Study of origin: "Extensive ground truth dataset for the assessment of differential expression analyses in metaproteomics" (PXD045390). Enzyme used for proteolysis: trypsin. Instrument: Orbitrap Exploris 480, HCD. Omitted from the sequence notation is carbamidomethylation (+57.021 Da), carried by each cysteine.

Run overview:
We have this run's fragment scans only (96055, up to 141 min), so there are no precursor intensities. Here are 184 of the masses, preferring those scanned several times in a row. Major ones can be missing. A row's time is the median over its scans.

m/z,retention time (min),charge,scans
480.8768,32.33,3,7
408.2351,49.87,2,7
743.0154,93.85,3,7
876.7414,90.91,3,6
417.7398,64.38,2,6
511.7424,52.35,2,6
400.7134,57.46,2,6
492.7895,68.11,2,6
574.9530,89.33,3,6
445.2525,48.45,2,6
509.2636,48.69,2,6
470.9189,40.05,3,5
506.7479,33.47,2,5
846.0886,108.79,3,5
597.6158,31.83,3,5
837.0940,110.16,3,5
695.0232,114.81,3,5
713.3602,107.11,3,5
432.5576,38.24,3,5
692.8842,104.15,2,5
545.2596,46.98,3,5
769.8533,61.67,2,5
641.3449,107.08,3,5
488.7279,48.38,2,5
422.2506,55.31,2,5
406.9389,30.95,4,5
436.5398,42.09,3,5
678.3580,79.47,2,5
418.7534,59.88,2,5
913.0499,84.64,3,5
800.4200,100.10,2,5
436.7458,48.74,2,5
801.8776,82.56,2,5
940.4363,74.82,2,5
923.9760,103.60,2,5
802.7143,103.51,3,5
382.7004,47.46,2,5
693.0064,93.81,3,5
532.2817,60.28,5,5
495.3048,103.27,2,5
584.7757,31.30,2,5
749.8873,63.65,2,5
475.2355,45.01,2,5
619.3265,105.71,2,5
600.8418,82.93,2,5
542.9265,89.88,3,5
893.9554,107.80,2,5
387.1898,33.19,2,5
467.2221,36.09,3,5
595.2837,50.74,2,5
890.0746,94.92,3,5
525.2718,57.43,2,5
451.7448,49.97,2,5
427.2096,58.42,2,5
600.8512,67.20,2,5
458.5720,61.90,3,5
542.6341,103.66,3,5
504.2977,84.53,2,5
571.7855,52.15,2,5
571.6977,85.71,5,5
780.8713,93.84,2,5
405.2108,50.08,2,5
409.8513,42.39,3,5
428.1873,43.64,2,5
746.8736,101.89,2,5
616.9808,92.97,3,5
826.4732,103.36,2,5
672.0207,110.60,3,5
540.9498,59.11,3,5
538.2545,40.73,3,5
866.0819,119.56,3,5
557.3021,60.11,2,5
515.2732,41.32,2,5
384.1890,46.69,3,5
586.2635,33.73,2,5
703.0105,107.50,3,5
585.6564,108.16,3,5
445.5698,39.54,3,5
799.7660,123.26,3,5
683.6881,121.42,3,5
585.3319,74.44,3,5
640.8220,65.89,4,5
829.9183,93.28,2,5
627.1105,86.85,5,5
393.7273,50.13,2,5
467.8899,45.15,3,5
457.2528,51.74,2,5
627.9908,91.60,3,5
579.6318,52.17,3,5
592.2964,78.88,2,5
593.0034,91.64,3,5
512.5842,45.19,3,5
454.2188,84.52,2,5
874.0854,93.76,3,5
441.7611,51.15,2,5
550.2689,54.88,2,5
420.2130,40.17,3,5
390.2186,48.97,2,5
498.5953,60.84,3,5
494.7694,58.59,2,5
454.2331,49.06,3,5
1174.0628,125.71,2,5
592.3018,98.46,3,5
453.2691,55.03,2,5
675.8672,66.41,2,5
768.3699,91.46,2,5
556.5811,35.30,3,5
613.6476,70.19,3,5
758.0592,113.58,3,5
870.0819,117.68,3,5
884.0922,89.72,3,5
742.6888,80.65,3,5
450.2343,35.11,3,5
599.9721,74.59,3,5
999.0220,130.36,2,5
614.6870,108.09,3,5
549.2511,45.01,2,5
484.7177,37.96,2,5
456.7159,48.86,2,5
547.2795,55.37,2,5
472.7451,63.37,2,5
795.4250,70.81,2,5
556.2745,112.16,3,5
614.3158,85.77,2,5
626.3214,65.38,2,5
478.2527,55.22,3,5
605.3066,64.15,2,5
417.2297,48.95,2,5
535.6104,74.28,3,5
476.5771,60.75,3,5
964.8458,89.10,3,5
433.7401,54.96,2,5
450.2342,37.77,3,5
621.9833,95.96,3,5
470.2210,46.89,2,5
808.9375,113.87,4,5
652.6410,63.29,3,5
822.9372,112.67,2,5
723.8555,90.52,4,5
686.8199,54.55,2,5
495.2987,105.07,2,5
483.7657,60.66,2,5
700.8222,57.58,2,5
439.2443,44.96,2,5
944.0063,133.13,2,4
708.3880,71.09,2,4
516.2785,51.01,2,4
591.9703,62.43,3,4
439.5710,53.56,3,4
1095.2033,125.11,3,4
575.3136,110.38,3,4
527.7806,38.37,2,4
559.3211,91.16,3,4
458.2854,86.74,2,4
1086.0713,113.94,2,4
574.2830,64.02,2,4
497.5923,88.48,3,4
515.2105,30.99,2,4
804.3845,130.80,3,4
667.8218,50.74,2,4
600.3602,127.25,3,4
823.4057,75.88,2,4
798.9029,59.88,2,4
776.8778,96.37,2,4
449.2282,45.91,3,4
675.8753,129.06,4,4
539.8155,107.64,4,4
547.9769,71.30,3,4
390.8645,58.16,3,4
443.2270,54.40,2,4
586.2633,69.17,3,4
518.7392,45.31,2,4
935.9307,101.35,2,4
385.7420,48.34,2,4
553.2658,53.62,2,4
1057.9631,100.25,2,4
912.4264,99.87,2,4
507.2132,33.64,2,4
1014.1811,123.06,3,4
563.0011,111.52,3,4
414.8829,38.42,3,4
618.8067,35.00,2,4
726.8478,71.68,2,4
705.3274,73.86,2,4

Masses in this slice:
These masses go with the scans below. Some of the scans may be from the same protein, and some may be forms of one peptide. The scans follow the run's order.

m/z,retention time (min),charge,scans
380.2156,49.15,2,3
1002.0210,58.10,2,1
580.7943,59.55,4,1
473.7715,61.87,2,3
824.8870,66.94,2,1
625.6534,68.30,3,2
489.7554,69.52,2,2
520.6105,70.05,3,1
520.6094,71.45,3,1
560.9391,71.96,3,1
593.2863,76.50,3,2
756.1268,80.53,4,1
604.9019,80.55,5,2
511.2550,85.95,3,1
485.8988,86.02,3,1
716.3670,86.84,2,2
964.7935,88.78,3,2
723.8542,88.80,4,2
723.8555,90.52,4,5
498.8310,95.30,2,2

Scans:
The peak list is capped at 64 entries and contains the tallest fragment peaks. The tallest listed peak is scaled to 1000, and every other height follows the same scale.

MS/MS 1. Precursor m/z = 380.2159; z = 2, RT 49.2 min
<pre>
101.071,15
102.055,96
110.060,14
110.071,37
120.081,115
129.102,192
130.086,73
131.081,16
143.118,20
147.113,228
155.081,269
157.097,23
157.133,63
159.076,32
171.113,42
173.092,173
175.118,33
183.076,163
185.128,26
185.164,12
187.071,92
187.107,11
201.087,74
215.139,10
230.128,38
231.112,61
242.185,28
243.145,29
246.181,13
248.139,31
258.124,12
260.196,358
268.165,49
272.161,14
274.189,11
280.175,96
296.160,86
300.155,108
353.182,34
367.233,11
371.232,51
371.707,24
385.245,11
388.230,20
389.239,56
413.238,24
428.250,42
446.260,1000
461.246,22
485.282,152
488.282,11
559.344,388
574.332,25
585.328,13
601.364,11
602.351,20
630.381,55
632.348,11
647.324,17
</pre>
Identified fragments:
y1 +K: 147.113
y2 +L: 260.196
y3 +E: 389.239
y4 +G: 446.260
y5 +L: 559.344
y5^2: 280.175
y6 +A: 630.381
b2 +EA: 201.087
y1-H2O: 129.102
y1-NH3: 130.086
y2-H2O: 242.185
y3-H2O: 371.232
y4-H2O: 428.250
b2-H2O: 183.076
b3-H2O: 296.160
b4-H2O: 353.182
a1: 102.055
a2: 173.092
int. LG-CO: 143.118
int. AL-CO: 157.133
int. GE-CO: 159.076
int. LG: 171.113
int. AL: 185.128
int. GE: 187.071
int. LGE: 300.155
int. LGEL: 413.238
Possible peptides:
- EALGELK - 0.99
Source protein: Methionine adenosyltransferase (metK, Q1MMC2, Rhizobium johnstonii)

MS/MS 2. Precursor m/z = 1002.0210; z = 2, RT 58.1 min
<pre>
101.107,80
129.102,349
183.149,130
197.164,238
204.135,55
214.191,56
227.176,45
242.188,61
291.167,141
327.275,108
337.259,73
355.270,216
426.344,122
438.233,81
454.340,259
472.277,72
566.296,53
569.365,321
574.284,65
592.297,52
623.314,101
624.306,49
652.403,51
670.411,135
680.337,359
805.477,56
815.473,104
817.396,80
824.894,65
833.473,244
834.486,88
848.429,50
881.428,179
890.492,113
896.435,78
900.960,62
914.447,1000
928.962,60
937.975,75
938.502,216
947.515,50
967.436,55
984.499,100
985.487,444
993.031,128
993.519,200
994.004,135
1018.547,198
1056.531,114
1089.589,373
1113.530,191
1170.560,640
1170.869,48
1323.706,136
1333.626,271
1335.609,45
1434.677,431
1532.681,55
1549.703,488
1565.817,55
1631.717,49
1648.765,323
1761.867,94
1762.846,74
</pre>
Identified fragments:
y2 +GK: 204.135
y3 +S: 291.167
y4 +F: 438.233
y6 +GA: 566.296
y7 +G: 623.314
y8 +G: 680.337
y9 +H: 817.396
y10 +P: 914.447
y11 +A: 985.487
y12 +A: 1056.531
y13 +G: 1113.530
y14 +G: 1170.560
y15 +Y: 1333.626
y16 +T: 1434.677
y17 +D: 1549.703
y18 +V: 1648.765
y18^2: 824.894
y19 +I: 1761.867
y19^2: 881.428
y20^2 +I: 937.975
b2 +KI: 242.188
b3 +I: 355.270
b4 +V: 454.340
b5 +D: 569.365
b6 +T: 670.411
b7 +Y: 833.473
b8 +G: 890.492
b9 +G: 947.515
b10 +A: 1018.547
b11 +A: 1089.589
b13 +PH: 1323.706
b17: 1565.817
b20^2 +FSG: 928.962
y1-H2O: 129.102
y10-H2O: 896.435
y17-NH3: 1532.681
y18-NH3: 1631.717
b3-H2O: 337.259
b6-H2O: 652.403
b7-H2O: 815.473
b18-NH3^2: 848.429
a1: 101.107
a2: 214.191
a3: 327.275
a4: 426.344
a7: 805.477
prec-H2O^2: 993.031
prec-NH3^2: 993.519
int. II: 227.176
Possible peptides:
- KIIVDTYGGAAPHGGGAFSGK - 0.99
Source protein: Methionine adenosyltransferase (metK, Q1MMC2, Rhizobium johnstonii)

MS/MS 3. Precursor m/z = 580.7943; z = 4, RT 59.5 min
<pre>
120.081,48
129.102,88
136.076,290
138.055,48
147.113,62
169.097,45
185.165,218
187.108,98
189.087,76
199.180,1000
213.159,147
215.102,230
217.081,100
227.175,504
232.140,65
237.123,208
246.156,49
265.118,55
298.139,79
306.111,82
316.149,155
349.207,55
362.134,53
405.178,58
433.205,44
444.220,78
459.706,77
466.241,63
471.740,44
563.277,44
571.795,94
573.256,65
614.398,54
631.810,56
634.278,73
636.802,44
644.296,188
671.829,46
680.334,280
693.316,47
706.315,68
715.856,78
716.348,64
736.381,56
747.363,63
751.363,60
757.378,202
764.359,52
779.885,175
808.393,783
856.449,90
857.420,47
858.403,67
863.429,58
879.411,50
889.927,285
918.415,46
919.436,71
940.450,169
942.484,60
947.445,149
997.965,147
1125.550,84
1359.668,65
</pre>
Identified fragments:
y1 +K: 147.113
y3 +TT: 349.207
y7: 736.381
y12: 1125.550
y12^2: 563.277
y13^2 +H: 631.810
y14 +P: 1359.668
y14^2: 680.334
y15^2 +A: 715.856
y16^2 +A: 751.363
y17^2 +G: 779.885
y18^2 +G: 808.393
y19^2 +Y: 889.927
y20^2 +T: 940.450
y21^2 +D: 997.965
b2 +II: 227.175
y1-H2O: 129.102
y14-NH3^2: 671.829
a2: 199.180
int. AP: 169.097
int. IV-CO: 185.165
int. VD-CO: 187.108
int. DT-CO: 189.087
int. IV: 213.159
int. VD: 215.102
int. DT: 217.081
int. TY-CO: 237.123
int. TY: 265.118
int. VDT-H2O: 298.139
int. VDT: 316.149
immonium F: 120.081
immonium Y: 136.076
Possible peptides:
- IIVDTYGGAAPHGGGAFSGKDTTK - 0.99
Source protein: Methionine adenosyltransferase (metK, Q1MMC2, Rhizobium johnstonii)
Probably co-isolated: GTM(ox)VLAEPDGR [z=2] - y2 232.140, b3 306.111, b4 405.178, y4 444.220, y6 644.296, y7 757.378, y8 856.449

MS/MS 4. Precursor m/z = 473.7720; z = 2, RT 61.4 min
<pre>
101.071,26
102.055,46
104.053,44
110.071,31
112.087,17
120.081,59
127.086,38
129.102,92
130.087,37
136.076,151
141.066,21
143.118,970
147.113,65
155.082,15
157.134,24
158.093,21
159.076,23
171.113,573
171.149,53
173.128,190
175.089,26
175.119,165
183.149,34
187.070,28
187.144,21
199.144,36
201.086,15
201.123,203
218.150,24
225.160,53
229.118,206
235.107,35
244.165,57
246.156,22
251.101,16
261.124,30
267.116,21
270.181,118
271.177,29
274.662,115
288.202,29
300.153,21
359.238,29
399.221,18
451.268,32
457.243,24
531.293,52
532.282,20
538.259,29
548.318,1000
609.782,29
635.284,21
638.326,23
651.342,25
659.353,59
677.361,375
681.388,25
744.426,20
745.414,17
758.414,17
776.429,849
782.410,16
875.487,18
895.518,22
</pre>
Identified fragments:
y1 +R: 175.119
y2 +I: 288.202
y3 +Y: 451.268
y4 +P: 548.318
y4^2: 274.662
y5 +E: 677.361
y6 +V: 776.429
b2 +AV: 171.113
b3 +V: 270.181
b4 +E: 399.221
y1-NH3: 158.093
y2-NH3: 271.177
y4-NH3: 531.293
y5-H2O: 659.353
y6-H2O: 758.414
a2: 143.118
int. VV-CO: 171.149
int. VV: 199.144
int. VE-CO: 201.123
int. VE: 229.118
int. PY: 261.124
immonium E: 102.055
immonium R-NH3: 112.087
immonium Y: 136.076
Possible peptides:
- AVVEPYIR - 0.99
Source protein: Methionine adenosyltransferase (metK, Q1MMC2, Rhizobium johnstonii)

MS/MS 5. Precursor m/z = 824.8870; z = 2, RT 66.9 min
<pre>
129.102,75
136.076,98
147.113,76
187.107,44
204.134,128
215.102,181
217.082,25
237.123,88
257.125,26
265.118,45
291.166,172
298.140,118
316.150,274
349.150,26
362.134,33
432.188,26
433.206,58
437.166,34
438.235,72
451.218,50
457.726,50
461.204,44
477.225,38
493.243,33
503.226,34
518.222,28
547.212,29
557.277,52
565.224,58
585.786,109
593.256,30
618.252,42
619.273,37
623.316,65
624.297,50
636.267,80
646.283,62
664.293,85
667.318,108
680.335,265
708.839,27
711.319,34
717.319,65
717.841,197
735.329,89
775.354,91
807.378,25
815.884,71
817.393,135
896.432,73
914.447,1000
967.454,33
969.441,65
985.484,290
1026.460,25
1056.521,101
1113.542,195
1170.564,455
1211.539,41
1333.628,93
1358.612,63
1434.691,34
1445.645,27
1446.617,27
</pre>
Against scan 2, the neutral mass is about 354.27 Da lighter. Recurring here: scan 2's y8, y9, y10, y11, y12, y13, y14 and y15. Shifted by that mass: that scan's b5 to 215.102 (b2 here), b6 to 316.150 (b3 here), b9 to 593.256 (b6 here), b10 to 664.293 (b7 here), b11 to 735.329 (b8 here).
Identified fragments:
y1 +K: 147.113
y2 +G: 204.134
y3 +S: 291.166
y4 +F: 438.235
y7 +GGA: 623.316
y8 +G: 680.335
y9 +H: 817.393
y10 +P: 914.447
y10^2: 457.726
y11 +A: 985.484
y11^2: 493.243
y12 +A: 1056.521
y13 +G: 1113.542
y13^2: 557.277
y14 +G: 1170.564
y14^2: 585.786
y15 +Y: 1333.628
y15^2: 667.318
y16^2 +T: 717.841
y17^2 +D: 775.354
b2 +VD: 215.102
b3 +T: 316.150
b6 +YGG: 593.256
b7 +A: 664.293
b8 +A: 735.329
b10 +PH: 969.441
b11 +G: 1026.460
b14 +GGA: 1211.539
b15 +F: 1358.612
b16 +S: 1445.645
y1-H2O: 129.102
y10-H2O: 896.432
y16-H2O^2: 708.839
b3-H2O: 298.140
b4-H2O: 461.204
b5-H2O: 518.222
b7-H2O: 646.283
b8-H2O: 717.319
a2: 187.107
prec-H2O^2: 815.884
int. DT: 217.082
int. TY-CO: 237.123
int. GGAA: 257.125
int. TY: 265.118
int. YGGA: 349.150
int. DTYG: 437.166
immonium Y: 136.076
Possible peptides:
- VDTYGGAAPHGGGAFSGK - 0.99
Source protein: Methionine adenosyltransferase (metK, Q1MMC2, Rhizobium johnstonii)

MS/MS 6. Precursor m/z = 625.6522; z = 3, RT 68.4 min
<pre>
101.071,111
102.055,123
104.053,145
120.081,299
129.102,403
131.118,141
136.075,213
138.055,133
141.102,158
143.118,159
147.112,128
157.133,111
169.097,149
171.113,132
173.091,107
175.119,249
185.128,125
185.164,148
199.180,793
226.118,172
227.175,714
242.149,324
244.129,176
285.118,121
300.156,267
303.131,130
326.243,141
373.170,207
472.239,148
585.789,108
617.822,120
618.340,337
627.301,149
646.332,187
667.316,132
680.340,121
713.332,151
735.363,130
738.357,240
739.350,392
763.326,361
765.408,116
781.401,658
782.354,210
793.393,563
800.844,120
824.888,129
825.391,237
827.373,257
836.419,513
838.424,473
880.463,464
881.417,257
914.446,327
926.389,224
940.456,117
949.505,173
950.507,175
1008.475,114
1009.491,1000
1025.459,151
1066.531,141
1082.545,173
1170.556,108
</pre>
Relative to scan 2, this peptide measures about 128.09 Da lighter. The peaks in common include that scan's y8, y10, y14 and y18^2. Moved by the same mass: that scan's b3 to 227.175 (b2 here), b4 to 326.243 (b3 here).
Identified fragments:
y1 +K: 147.112
y8: 680.340
y10 +PH: 914.446
y14: 1170.556
y14^2: 585.789
y15^2 +Y: 667.316
y18^2 +VDT: 824.888
b2 +II: 227.175
b3 +V: 326.243
y1-H2O: 129.102
a2: 199.180
immonium F: 120.081
immonium Y: 136.075
y18^2+i: 825.391
Possible peptides:
- IIVDTYGGAAPHGGGAFSGK - 0.90
Source protein: Methionine adenosyltransferase (metK, Q1MMC2, Rhizobium johnstonii)

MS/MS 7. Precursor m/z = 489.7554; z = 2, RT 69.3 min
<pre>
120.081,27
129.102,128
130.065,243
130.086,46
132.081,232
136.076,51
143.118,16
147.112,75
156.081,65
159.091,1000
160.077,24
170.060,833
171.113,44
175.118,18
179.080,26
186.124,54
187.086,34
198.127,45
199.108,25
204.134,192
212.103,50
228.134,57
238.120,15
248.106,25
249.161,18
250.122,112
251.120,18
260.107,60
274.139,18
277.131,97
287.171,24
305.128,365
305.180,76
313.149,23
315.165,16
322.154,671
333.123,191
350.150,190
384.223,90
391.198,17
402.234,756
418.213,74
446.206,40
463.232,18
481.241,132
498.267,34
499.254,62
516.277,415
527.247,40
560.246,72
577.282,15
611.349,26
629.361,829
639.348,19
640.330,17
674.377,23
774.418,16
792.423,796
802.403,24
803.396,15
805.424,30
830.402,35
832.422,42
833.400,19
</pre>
Identified fragments:
y1 +K: 147.112
y2 +G: 204.134
y3 +T: 305.180
y4 +P: 402.234
y5 +N: 516.277
y6 +I: 629.361
y7 +Y: 792.423
b2 +WY: 350.150
b3 +I: 463.232
y1-H2O: 129.102
y1-NH3: 130.086
y2-H2O: 186.124
y3-H2O: 287.171
y4-H2O: 384.223
y5-H2O: 498.267
y5-NH3: 499.254
y6-H2O: 611.349
y7-H2O: 774.418
b4-NH3: 560.246
a2: 322.154
prec-NH3^2: 481.241
int. PT-CO: 171.113
int. PT: 199.108
int. NP: 212.103
int. IN: 228.134
int. NPT: 313.149
int. YIN: 391.198
immonium Y: 136.076
immonium W: 159.091
Possible peptides:
- WYINPTGK - 0.99
Source protein: Methionine adenosyltransferase (metK, Q1MMC2, Rhizobium johnstonii)

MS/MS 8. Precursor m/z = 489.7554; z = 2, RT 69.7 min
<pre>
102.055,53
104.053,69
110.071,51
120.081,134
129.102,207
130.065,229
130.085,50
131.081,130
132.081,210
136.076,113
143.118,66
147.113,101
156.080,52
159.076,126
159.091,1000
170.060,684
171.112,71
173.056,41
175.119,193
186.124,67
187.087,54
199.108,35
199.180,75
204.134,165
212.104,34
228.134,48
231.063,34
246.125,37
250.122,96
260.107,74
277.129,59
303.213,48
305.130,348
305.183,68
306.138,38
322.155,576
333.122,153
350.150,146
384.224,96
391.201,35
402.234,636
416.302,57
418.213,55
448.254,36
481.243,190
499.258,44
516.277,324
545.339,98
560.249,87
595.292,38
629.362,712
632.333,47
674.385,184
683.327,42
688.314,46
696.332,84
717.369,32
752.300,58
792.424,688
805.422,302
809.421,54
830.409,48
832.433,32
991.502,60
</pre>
The same precursor as scan 7 and at about the same time. Recurring here: scan 7's b2, y1, y2, y3, y4, y5, y6 and y7.
Identified fragments:
y1 +K: 147.113
y2 +G: 204.134
y3 +T: 305.183
y4 +P: 402.234
y5 +N: 516.277
y6 +I: 629.362
y7 +Y: 792.424
b2 +WY: 350.150
y1-H2O: 129.102
y1-NH3: 130.085
y2-H2O: 186.124
y4-H2O: 384.224
b4-NH3: 560.249
a2: 322.155
prec-NH3^2: 481.243
int. PT-CO: 171.112
int. PT: 199.108
int. NP: 212.104
int. IN: 228.134
immonium Y: 136.076
immonium W: 159.091
Possible peptides:
- WYINPTGK - 0.99
Source protein: Methionine adenosyltransferase (metK, Q1MMC2, Rhizobium johnstonii)
Probably co-isolated: TGDDSWMEEIKR [z=3] - b2 159.076, y1 175.119, y2 303.213, y4 545.339, y5 674.385, y6 805.422, y7 991.502

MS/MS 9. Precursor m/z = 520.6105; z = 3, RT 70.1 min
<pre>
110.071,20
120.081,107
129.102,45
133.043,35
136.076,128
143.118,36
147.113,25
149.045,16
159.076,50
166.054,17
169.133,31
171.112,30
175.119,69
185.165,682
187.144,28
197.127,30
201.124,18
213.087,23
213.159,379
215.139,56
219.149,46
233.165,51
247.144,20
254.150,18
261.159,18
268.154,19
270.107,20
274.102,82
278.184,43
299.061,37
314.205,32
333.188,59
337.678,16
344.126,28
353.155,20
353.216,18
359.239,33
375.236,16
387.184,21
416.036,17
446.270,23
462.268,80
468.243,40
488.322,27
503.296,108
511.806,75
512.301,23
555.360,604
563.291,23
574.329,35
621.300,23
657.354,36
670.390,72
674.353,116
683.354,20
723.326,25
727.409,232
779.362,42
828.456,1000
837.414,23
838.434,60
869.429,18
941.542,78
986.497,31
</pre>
Identified fragments:
y1 +R: 175.119
y3 +TG: 333.188
y4 +L: 446.270
y5 +G: 503.296
y6 +A: 574.329
b3 +KFV: 375.236
b4 +I: 488.322
b10: 986.497
immonium F: 120.081
Possible peptides:
- KFVIGGPDGDAGLTGR - 0.85
Source protein: Methionine adenosyltransferase (metK, Q1MMC2, Rhizobium johnstonii)

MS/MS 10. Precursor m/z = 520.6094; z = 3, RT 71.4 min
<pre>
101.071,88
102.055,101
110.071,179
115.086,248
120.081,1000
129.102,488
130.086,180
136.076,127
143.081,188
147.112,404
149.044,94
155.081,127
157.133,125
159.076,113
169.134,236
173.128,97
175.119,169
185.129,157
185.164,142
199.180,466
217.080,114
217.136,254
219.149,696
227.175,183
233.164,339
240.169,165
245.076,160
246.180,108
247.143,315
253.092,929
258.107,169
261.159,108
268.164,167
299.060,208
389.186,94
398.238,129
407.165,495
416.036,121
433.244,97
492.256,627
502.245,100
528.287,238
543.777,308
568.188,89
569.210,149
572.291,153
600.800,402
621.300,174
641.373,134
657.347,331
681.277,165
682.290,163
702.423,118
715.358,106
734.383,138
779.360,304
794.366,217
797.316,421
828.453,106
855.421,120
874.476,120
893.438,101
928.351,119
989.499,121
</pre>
Identified fragments:
y1 +K: 147.112
y7: 702.423
y9 +GD: 874.476
y10 +D: 989.499
y11^2 +P: 543.777
y12^2 +G: 572.291
y13^2 +G: 600.800
y14^2 +I: 657.347
b2 +FV: 247.143
y1-H2O: 129.102
y1-NH3: 130.086
a2: 219.149
immonium F: 120.081
Possible peptides:
- FVIGGPDGDAGLTGRK - 0.99
Source protein: Methionine adenosyltransferase (metK, Q1MMC2, Rhizobium johnstonii)

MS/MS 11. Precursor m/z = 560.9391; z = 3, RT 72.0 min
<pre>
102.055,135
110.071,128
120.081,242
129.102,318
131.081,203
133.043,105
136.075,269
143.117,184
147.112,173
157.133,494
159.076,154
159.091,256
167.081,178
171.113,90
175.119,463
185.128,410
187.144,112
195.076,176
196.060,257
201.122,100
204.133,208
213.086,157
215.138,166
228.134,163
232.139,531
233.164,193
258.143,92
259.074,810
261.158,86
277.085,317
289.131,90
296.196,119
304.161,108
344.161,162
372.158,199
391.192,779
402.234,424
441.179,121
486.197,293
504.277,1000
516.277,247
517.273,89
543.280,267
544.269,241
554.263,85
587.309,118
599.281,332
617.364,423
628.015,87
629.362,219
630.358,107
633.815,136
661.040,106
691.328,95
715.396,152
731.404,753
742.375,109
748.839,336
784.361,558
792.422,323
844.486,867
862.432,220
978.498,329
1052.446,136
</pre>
Against scan 7, this peptide measures about 702.30 Da heavier. Recurring here: scan 7's y1, y2, y4, y5, y6 and y7. Shifted by that mass: that scan's b2 to 1052.446 (b8 here).
Identified fragments:
y1 +K: 147.112
y2 +G: 204.133
y4 +PT: 402.234
y5 +N: 516.277
y6 +I: 629.362
y7 +Y: 792.422
y8 +W: 978.498
y10^2 +CK: 633.815
y11^2 +D: 691.328
y12^2 +D: 748.839
y13^2 +A: 784.361
b2 +IA: 185.128
b8: 1052.446
y1-H2O: 129.102
a2: 157.133
immonium C(cam): 133.043
immonium Y: 136.075
immonium W: 159.091
Possible peptides:
- IADDCKWYINPTGK - 0.99
Source protein: Methionine adenosyltransferase (metK, Q1MMC2, Rhizobium johnstonii)

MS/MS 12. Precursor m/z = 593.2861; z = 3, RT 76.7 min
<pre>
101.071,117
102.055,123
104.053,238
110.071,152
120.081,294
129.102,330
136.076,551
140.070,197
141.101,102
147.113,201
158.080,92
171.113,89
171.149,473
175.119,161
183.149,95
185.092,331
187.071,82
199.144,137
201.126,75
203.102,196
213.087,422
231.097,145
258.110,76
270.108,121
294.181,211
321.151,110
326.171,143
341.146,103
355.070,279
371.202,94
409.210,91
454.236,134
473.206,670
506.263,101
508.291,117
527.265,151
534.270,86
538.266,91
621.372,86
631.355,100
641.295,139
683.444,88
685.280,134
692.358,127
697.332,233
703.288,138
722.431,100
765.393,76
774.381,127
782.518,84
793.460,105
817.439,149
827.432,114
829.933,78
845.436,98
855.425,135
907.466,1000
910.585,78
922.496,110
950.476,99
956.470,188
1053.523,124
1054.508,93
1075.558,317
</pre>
Identified fragments:
y1 +K: 147.113
y3 +SH: 371.202
y4 +Y: 534.270
y5 +Y: 697.332
y7 +PI: 907.466
y7^2: 454.236
y9 +PA: 1075.558
y13^2: 774.381
b2 +ET: 231.097
b6: 703.288
y1-H2O: 129.102
b2-H2O: 213.087
b6-H2O: 685.280
a1: 102.055
a2: 203.102
int. PDL: 326.171
int. PDLM(ox): 473.206
int. PDLM(ox)PA: 641.295
immonium M: 104.053
immonium H: 110.071
immonium Y: 136.076
Possible peptides:
- ETPDLM(ox)PAPIYYSHK - 0.99
Source protein: Methionine adenosyltransferase (metK, Q1MMC2, Rhizobium johnstonii)
Probably co-isolated: MPTYVSPDFK [z=2] - y2 294.181, y3 409.210, y4 506.263, y6 692.358, y7 855.425, y8 956.470, y9 1053.523

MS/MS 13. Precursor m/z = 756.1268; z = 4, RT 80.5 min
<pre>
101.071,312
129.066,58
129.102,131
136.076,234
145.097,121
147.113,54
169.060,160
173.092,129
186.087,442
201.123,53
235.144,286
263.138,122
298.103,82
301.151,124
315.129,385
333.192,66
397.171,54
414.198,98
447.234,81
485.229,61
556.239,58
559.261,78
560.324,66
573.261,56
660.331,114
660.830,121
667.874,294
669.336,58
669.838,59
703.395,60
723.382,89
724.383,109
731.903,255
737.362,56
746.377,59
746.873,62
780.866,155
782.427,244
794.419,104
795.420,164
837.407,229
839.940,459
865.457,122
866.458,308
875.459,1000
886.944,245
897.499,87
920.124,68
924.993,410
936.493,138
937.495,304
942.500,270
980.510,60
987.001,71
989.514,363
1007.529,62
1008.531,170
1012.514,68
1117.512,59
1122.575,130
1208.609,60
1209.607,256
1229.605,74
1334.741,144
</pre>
Identified fragments:
y1 +K: 147.113
y13^2: 780.866
y14^2 +L: 837.407
y15^2 +V: 886.944
y17^2 +SI: 987.001
y22^2: 1229.605
y25^3 +DGK: 920.124
b2 +YV: 263.138
b6: 660.331
y1-H2O: 129.102
b11-H2O: 1117.512
b11-H2O^2: 559.261
a2: 235.144
immonium Q: 101.071
immonium Y: 136.076
Possible peptides:
- YVDGKPSEATSIVLSTQHLDESWDSKK via the M+1 peak - 0.90
Source protein: Methionine adenosyltransferase (metK, Q1MMC2, Rhizobium johnstonii)

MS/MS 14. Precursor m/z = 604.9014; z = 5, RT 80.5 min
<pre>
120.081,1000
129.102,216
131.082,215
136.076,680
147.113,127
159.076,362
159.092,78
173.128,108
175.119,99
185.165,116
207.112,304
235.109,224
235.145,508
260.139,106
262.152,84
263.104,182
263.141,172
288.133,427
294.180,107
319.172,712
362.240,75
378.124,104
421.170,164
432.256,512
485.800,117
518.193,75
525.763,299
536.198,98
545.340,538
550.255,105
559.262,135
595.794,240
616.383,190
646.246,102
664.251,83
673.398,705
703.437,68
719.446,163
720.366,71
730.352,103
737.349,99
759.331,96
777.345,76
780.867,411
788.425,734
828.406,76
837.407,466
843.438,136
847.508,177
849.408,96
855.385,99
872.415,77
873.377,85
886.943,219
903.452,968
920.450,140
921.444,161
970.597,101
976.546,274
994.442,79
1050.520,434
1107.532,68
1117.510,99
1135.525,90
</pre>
Identified fragments:
y1 +K: 147.113
y3 +SK: 362.240
y8: 994.442
y9 +L: 1107.532
y12^2 +TQH: 737.349
y13^2 +S: 780.867
y14^2 +L: 837.407
y15^2 +V: 886.943
b2 +YV: 263.141
b11: 1135.525
y1-H2O: 129.102
y14-H2O^2: 828.406
b11-H2O: 1117.510
b11-H2O^2: 559.262
a2: 235.145
immonium Y: 136.076
immonium W: 159.092
Possible peptides:
- YVDGKPSEATSIVLSTQHLDESWDSKK - 0.90
Source protein: Methionine adenosyltransferase (metK, Q1MMC2, Rhizobium johnstonii)
Probably co-isolated: GTFDDGALLGSR [z=2] - b2 159.076, y1 175.119, y2 262.152, y3 319.172, b4 421.170, y4 432.256, b5 536.198, y5 545.340, y7 673.398, b8 777.345, y8 788.425, y9 903.452, y10 1050.520

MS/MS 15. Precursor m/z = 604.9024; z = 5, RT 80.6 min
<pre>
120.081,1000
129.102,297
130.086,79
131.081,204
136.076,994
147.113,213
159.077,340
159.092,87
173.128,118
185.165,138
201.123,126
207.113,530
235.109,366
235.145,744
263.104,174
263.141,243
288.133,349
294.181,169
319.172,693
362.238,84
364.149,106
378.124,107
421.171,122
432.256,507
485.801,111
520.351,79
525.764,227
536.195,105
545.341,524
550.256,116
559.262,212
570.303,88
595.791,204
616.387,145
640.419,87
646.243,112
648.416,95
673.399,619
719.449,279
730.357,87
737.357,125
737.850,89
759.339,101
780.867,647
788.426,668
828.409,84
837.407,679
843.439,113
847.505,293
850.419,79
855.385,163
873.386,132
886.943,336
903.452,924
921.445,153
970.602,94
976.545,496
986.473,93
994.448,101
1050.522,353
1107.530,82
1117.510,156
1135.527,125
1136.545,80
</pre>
The same precursor as scan 14 and at about the same time. Shared peaks include scan 14's y1, y3, y8, y9, y12^2, y13^2, y14^2 and y15^2.
Identified fragments:
y1 +K: 147.113
y3 +SK: 362.238
y8: 994.448
y9 +L: 1107.530
y12^2 +TQH: 737.357
y13^2 +S: 780.867
y14^2 +L: 837.407
y15^2 +V: 886.943
b2 +YV: 263.141
b11: 1135.527
y1-H2O: 129.102
y1-NH3: 130.086
y14-H2O^2: 828.409
b11-H2O: 1117.510
b11-H2O^2: 559.262
a2: 235.145
immonium Y: 136.076
immonium W: 159.092
Possible peptides:
- YVDGKPSEATSIVLSTQHLDESWDSKK - 0.90
Source protein: Methionine adenosyltransferase (metK, Q1MMC2, Rhizobium johnstonii)
Probably co-isolated: GTFDDGALLGSR [z=2] - b2 159.077, y3 319.172, b4 421.171, y4 432.256, b5 536.195, y5 545.341, y7 673.399, y8 788.426, y9 903.452, y10 1050.522

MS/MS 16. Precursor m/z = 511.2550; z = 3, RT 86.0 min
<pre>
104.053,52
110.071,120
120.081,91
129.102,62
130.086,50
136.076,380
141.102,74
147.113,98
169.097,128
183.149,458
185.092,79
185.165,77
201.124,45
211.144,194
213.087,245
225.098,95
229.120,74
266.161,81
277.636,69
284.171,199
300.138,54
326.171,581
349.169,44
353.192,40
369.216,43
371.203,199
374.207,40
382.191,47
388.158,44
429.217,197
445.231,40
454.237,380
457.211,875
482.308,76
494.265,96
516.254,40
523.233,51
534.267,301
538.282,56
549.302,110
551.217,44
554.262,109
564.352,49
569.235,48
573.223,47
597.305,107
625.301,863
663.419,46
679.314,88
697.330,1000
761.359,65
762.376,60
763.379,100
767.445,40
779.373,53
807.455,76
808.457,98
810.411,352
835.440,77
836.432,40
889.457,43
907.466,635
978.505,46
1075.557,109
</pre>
Relative to scan 12, this peptide measures about 246.09 Da lighter. The peaks in common include scan 12's y1, y3, y4, y5, y7, y7^2 and y9.
Identified fragments:
y1 +K: 147.113
y2 +H: 284.171
y3 +S: 371.203
y4 +Y: 534.267
y5 +Y: 697.330
y5^2: 349.169
y6 +I: 810.411
y7 +P: 907.466
y7^2: 454.237
y8 +A: 978.505
y9 +P: 1075.557
y9^2: 538.282
b2 +PD: 213.087
b3 +L: 326.171
b4 +M: 457.211
b5 +P: 554.262
b6 +A: 625.301
b8 +PI: 835.440
y1-H2O: 129.102
y1-NH3: 130.086
y2-H2O: 266.161
y3-H2O: 353.192
y4-H2O: 516.254
y5-H2O: 679.314
y7-H2O: 889.457
y7-H2O^2: 445.231
a2: 185.092
a4: 429.217
a6: 597.305
int. PA-CO: 141.102
int. PA: 169.097
int. PI-CO: 183.149
int. DL-CO: 201.124
int. PI: 211.144
int. SH: 225.098
int. DL: 229.120
int. MPA: 300.138
int. PIY: 374.207
int. YSH: 388.158
int. PIYYSH: 761.359
immonium M: 104.053
immonium H: 110.071
immonium Y: 136.076
Possible peptides:
- PDLMPAPIYYSHK - 0.99
Source protein: Methionine adenosyltransferase (metK, Q1MMC2, Rhizobium johnstonii)

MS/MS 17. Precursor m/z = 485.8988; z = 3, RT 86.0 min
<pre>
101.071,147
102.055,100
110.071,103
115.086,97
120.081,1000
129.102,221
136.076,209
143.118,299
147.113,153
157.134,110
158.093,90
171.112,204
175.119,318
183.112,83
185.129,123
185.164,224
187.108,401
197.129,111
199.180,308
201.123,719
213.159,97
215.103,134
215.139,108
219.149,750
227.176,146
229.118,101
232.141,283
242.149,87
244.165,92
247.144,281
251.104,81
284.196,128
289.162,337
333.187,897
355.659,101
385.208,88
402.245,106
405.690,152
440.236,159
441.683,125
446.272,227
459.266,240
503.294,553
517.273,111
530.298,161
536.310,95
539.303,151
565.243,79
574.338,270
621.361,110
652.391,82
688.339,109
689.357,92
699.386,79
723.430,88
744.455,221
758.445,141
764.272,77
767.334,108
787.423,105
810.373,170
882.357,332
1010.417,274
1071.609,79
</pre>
Relative to scan 9, the neutral mass is about 104.14 Da lighter. Shared peaks include that scan's y1, y3, y4 and y5. Shifted by that mass: scan 9's b10 to 882.357 (b9 here).
Identified fragments:
y1 +R: 175.119
y2 +G: 232.141
y3 +T: 333.187
y4 +L: 446.272
y5 +G: 503.294
y7 +DA: 689.357
b2 +FV: 247.144
b8: 767.334
b9 +D: 882.357
b11 +AG: 1010.417
y1-NH3: 158.093
a2: 219.149
int. IG-CO: 143.118
int. IG: 171.112
int. VI-CO: 185.164
int. LT-H2O: 197.129
int. VI: 213.159
int. LT: 215.139
int. AGL: 242.149
immonium F: 120.081
Possible peptides:
- FVIGGPDGDAGLTGR + an aluminium ion in place of three protons (+23.958 Da) (site open) - 0.90
Source protein: Methionine adenosyltransferase (metK, Q1MMC2, Rhizobium johnstonii)

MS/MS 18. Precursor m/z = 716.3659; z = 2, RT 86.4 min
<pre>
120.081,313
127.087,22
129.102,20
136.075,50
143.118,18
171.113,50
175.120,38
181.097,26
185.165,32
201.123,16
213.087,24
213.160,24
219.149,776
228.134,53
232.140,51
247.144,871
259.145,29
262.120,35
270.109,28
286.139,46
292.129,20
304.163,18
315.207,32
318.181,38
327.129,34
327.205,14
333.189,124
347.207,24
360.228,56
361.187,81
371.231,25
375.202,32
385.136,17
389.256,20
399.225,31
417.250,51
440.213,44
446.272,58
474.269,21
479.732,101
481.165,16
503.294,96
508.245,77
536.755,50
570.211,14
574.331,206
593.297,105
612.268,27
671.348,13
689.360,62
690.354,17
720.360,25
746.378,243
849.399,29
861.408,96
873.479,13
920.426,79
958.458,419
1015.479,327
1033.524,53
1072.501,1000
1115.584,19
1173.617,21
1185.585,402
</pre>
Relative to scan 17, the neutral mass is about 23.96 Da lighter. The peaks in common include scan 17's b2, y1, y2, y3, y4, y5 and y7.
Identified fragments:
y1 +R: 175.120
y2 +G: 232.140
y3 +T: 333.189
y4 +L: 446.272
y5 +G: 503.294
y6 +A: 574.331
y7 +D: 689.360
y8 +G: 746.378
y9 +D: 861.408
y10 +P: 958.458
y10^2: 479.732
y11 +G: 1015.479
y11^2: 508.245
y12 +G: 1072.501
y12^2: 536.755
y13 +I: 1185.585
y13^2: 593.297
b2 +FV: 247.144
b3 +I: 360.228
b4 +G: 417.250
b5 +G: 474.269
y7-H2O: 671.348
a2: 219.149
a4: 389.256
int. IG-CO: 143.118
int. IG: 171.113
int. VI-CO: 185.165
int. PD: 213.087
int. VI: 213.160
int. IGG: 228.134
int. GPD: 270.109
int. GGPD: 327.129
int. VIGG: 327.205
int. PDGD: 385.136
immonium F: 120.081
Possible peptides:
- FVIGGPDGDAGLTGR - 0.99
Source protein: Methionine adenosyltransferase (metK, Q1MMC2, Rhizobium johnstonii)

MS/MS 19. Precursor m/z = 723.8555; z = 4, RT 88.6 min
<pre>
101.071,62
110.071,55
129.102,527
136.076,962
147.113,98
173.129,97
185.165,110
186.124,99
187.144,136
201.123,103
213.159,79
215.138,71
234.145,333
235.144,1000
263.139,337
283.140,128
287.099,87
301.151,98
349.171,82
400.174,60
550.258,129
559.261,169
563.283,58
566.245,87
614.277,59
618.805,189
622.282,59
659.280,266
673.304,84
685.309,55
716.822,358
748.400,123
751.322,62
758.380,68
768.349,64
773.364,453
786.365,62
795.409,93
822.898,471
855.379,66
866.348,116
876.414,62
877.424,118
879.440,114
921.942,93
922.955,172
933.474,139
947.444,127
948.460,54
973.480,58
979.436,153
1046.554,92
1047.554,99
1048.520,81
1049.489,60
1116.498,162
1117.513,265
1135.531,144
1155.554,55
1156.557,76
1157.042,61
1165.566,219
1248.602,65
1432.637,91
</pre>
Compared with scan 14, this peptide measures about 128.08 Da lighter. The peaks in common include that scan's b2, b11 and y1. Moved by the same mass, divided by the ion's charge: that scan's y8 to 866.348 (y7 here), y9 to 979.436 (y8 here), y12^2 to 673.304 (y11^2 here), y13^2 to 716.822 (y12^2 here), y14^2 to 773.364 (y13^2 here).
Identified fragments:
y1 +K: 147.113
y2 +S: 234.145
y3 +D: 349.171
y5 +SW: 622.282
y6 +E: 751.322
y7 +D: 866.348
y8 +L: 979.436
y9 +H: 1116.498
y11^2 +TQ: 673.304
y12 +S: 1432.637
y12^2: 716.822
y13^2 +L: 773.364
y14^2 +V: 822.898
y15^2 +I: 879.440
y16^2 +S: 922.955
y17^2 +T: 973.480
y21^2: 1165.566
y24^3 +DGK: 877.424
b2 +YV: 263.139
b5 +DGK: 563.283
b8 +PSE: 876.414
b9 +A: 947.444
b11 +TS: 1135.531
b12 +I: 1248.602
y1-H2O: 129.102
y21-H2O^2: 1156.557
y21-NH3^2: 1157.042
b11-H2O: 1117.513
b11-H2O^2: 559.261
a2: 235.144
int. SI-CO: 173.129
int. IV-CO: 185.165
int. GK: 186.124
int. SI: 201.123
int. IV: 213.159
int. DGK: 301.151
immonium Q: 101.071
immonium H: 110.071
immonium Y: 136.076
Possible peptides:
- YVDGKPSEATSIVLSTQHLDESWDSK - 0.99
Source protein: Methionine adenosyltransferase (metK, Q1MMC2, Rhizobium johnstonii)

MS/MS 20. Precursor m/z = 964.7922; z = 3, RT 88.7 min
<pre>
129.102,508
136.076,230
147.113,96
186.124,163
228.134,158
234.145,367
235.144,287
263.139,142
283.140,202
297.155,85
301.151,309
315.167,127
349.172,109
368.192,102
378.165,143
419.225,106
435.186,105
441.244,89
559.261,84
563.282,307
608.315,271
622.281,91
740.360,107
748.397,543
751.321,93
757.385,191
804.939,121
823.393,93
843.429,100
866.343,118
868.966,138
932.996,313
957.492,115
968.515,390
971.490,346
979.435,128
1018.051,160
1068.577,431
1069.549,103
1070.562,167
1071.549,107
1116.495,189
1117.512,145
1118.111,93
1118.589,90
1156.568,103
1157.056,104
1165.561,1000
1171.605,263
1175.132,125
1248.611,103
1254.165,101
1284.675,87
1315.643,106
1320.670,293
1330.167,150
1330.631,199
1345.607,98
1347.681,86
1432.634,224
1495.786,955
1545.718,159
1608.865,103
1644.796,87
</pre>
The same neutral mass as scan 19, at another charge and at about the same time. Shared peaks include scan 19's y2, y3, y5, y6, y8, y9, y12 and y21^2.
Identified fragments:
y1 +K: 147.113
y2 +S: 234.145
y3 +D: 349.172
y5 +SW: 622.281
y6 +E: 751.321
y8 +LD: 979.435
y9 +H: 1116.495
y11 +TQ: 1345.607
y12 +S: 1432.634
y13 +L: 1545.718
y14 +V: 1644.796
y21^2: 1165.561
y24^2 +DGK: 1315.643
b2 +YV: 263.139
b3 +D: 378.165
b4 +G: 435.186
b5 +K: 563.282
b12: 1248.611
b13 +V: 1347.681
b18^2: 957.492
b20^2 +LD: 1071.549
y1-H2O: 129.102
y21-NH3^2: 1157.056
b11-H2O: 1117.512
b11-H2O^2: 559.261
a2: 235.144
int. GK: 186.124
int. DGK: 301.151
immonium Y: 136.076
Possible peptides:
- YVDGKPSEATSIVLSTQHLDESWDSK - 0.90
Source protein: Methionine adenosyltransferase (metK, Q1MMC2, Rhizobium johnstonii)
Probably co-isolated: INSASANVTVAGAGALPNLTVGASHTVSGQK [z=3] - b2 228.134, b3 315.167, y4 419.225, b8 757.385, y8 843.429, y10 971.490, y11 1070.562, y12 1171.605, y15 1495.786, y16 1608.865

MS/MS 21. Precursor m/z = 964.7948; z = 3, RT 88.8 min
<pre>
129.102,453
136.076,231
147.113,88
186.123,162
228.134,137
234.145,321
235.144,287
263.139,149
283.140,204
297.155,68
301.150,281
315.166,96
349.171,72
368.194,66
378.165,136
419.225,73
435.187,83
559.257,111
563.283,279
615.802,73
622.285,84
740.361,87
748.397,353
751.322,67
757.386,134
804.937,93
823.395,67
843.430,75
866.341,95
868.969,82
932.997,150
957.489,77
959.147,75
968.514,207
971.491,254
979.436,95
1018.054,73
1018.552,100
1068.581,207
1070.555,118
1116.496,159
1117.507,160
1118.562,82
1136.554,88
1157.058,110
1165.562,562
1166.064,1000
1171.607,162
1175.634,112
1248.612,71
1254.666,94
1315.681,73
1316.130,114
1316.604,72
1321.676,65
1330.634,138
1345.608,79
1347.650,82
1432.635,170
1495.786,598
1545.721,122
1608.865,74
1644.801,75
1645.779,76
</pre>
The same precursor as scan 20 and at about the same time. Recurring here: scan 20's y6, y8, y9, y11, y12, y13, y14 and y21^2.
Identified fragments:
y1 +K: 147.113
y2 +S: 234.145
y3 +D: 349.171
y5 +SW: 622.285
y6 +E: 751.322
y8 +LD: 979.436
y9 +H: 1116.496
y11 +TQ: 1345.608
y12 +S: 1432.635
y13 +L: 1545.721
y14 +V: 1644.801
y21^2: 1165.562
b2 +YV: 263.139
b3 +D: 378.165
b4 +G: 435.187
b5 +K: 563.283
b12: 1248.612
b18^2: 957.489
y1-H2O: 129.102
y21-NH3^2: 1157.058
b11-H2O: 1117.507
b11-H2O^2: 559.257
b12-H2O^2: 615.802
a2: 235.144
int. DGK: 301.150
immonium Y: 136.076
y21^2+i: 1166.064
Possible peptides:
- YVDGKPSEATSIVLSTQHLDESWDSK - 0.90
Source protein: Methionine adenosyltransferase (metK, Q1MMC2, Rhizobium johnstonii)
Probably co-isolated: INSASANVTVAGAGALPNLTVGASHTVSGQK [z=3] - b2 228.134, b3 315.166, y4 419.225, b8 757.386, y8 843.430, y10 971.491, y11 1070.555, y12 1171.607, y15 1495.786, y16 1608.865

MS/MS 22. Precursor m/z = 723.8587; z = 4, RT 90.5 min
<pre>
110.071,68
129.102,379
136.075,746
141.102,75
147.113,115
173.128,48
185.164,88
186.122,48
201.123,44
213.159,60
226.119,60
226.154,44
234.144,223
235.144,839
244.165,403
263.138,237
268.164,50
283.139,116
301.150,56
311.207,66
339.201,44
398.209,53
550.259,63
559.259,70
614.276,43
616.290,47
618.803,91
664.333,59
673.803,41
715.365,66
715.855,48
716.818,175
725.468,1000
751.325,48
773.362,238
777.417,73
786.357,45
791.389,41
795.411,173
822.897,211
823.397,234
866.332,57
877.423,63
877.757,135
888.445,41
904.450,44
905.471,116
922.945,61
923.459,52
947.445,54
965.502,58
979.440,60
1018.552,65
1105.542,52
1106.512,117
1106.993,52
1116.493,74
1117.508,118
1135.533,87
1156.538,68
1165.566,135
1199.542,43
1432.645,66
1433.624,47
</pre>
The same precursor as scan 19, but 2 min later. Recurring here: that scan's y9, y12, y12^2, y13^2, y14^2, y16^2, y21^2 and y24^3.
Identified fragments:
y1 +K: 147.113
y2 +S: 234.144
y6: 751.325
y8 +LD: 979.440
y9 +H: 1116.493
y12 +STQ: 1432.645
y12^2: 716.818
y13^2 +L: 773.362
y14^2 +V: 822.897
y16^2 +SI: 922.945
y21^2: 1165.566
y24^3 +DGK: 877.423
b2 +YV: 263.138
b9: 947.445
b11 +TS: 1135.533
y1-H2O: 129.102
b11-H2O: 1117.508
b11-H2O^2: 559.259
b12-NH3^2: 616.290
a2: 235.144
int. SI-CO: 173.128
int. IV-CO: 185.164
int. GK: 186.122
int. SI: 201.123
int. IV: 213.159
int. KP: 226.154
int. DGK: 301.150
immonium H: 110.071
immonium Y: 136.075
y14^2+i: 823.397
y24^3+i: 877.757
Possible peptides:
- YVDGKPSEATSIVLSTQHLDESWDSK - 0.90
Source protein: Methionine adenosyltransferase (metK, Q1MMC2, Rhizobium johnstonii)

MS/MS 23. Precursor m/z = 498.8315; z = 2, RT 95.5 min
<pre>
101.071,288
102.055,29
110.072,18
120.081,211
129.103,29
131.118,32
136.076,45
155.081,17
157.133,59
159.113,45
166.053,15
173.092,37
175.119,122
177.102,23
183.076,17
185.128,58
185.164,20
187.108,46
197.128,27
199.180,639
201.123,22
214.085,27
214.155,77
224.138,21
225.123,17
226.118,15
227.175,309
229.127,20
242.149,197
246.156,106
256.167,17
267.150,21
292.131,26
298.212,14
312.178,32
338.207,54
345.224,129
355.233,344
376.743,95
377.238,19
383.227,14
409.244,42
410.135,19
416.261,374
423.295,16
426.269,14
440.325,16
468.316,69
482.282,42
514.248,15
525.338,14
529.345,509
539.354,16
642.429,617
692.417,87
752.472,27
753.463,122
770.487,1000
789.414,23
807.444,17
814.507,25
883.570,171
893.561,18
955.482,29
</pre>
Identified fragments:
y1 +R: 175.119
y2 +A: 246.156
y3 +V: 345.224
y4 +A: 416.261
y5 +L: 529.345
y6 +L: 642.429
y7 +Q: 770.487
y8 +L: 883.570
b2 +IL: 227.175
b3 +Q: 355.233
b4 +L: 468.316
y2-NH3: 229.127
y7-NH3: 753.463
y7-NH3^2: 377.238
b3-NH3: 338.207
a2: 199.180
a4: 440.325
int. LA-CO: 157.133
int. LA: 185.128
int. LQ-CO: 214.155
int. LQ: 242.149
int. LLA: 298.212
int. QLLA: 426.269
immonium Q: 101.071
Possible peptides:
- ILQLLAVAR - 0.99
Source protein: Methionine adenosyltransferase (metK, Q1MMC2, Rhizobium johnstonii)

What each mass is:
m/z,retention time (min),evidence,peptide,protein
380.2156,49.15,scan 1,EALGELK,metK
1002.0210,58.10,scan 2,KIIVDTYGGAAPHGGGAFSGK,metK
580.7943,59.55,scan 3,IIVDTYGGAAPHGGGAFSGKDTTK,metK
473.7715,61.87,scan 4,AVVEPYIR,metK
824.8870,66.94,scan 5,VDTYGGAAPHGGGAFSGK,metK
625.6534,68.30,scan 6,IIVDTYGGAAPHGGGAFSGK,metK
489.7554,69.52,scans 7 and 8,WYINPTGK,metK
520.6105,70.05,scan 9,KFVIGGPDGDAGLTGR,metK
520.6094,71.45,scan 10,FVIGGPDGDAGLTGRK,metK
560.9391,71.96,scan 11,IADDCKWYINPTGK,metK
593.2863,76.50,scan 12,ETPDLM(ox)PAPIYYSHK,metK
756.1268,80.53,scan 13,YVDGKPSEATSIVLSTQHLDESWDSKK via the M+1 peak,metK
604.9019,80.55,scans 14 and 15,YVDGKPSEATSIVLSTQHLDESWDSKK,metK
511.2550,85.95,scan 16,PDLMPAPIYYSHK,metK
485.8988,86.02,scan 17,FVIGGPDGDAGLTGR with an aluminium ion in place of three protons (+23.958 Da); the site is not settled,metK
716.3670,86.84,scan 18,FVIGGPDGDAGLTGR,metK
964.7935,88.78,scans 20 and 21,YVDGKPSEATSIVLSTQHLDESWDSK,metK
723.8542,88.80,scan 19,YVDGKPSEATSIVLSTQHLDESWDSK,metK
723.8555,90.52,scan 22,YVDGKPSEATSIVLSTQHLDESWDSK,metK
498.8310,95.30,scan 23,ILQLLAVAR,metK

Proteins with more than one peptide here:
- Scans 1, 2, 3, 4, 5, 6, 7, 8, 9, 10, 11, 12, 13, 14, 15, 16, 17, 18, 19, 20, 21, 22 and 23: 16 peptides of Methionine adenosyltransferase (metK, Q1MMC2, Rhizobium johnstonii). These scans cover residues 152-175, 197-223 and 226-294 of its 412 residues.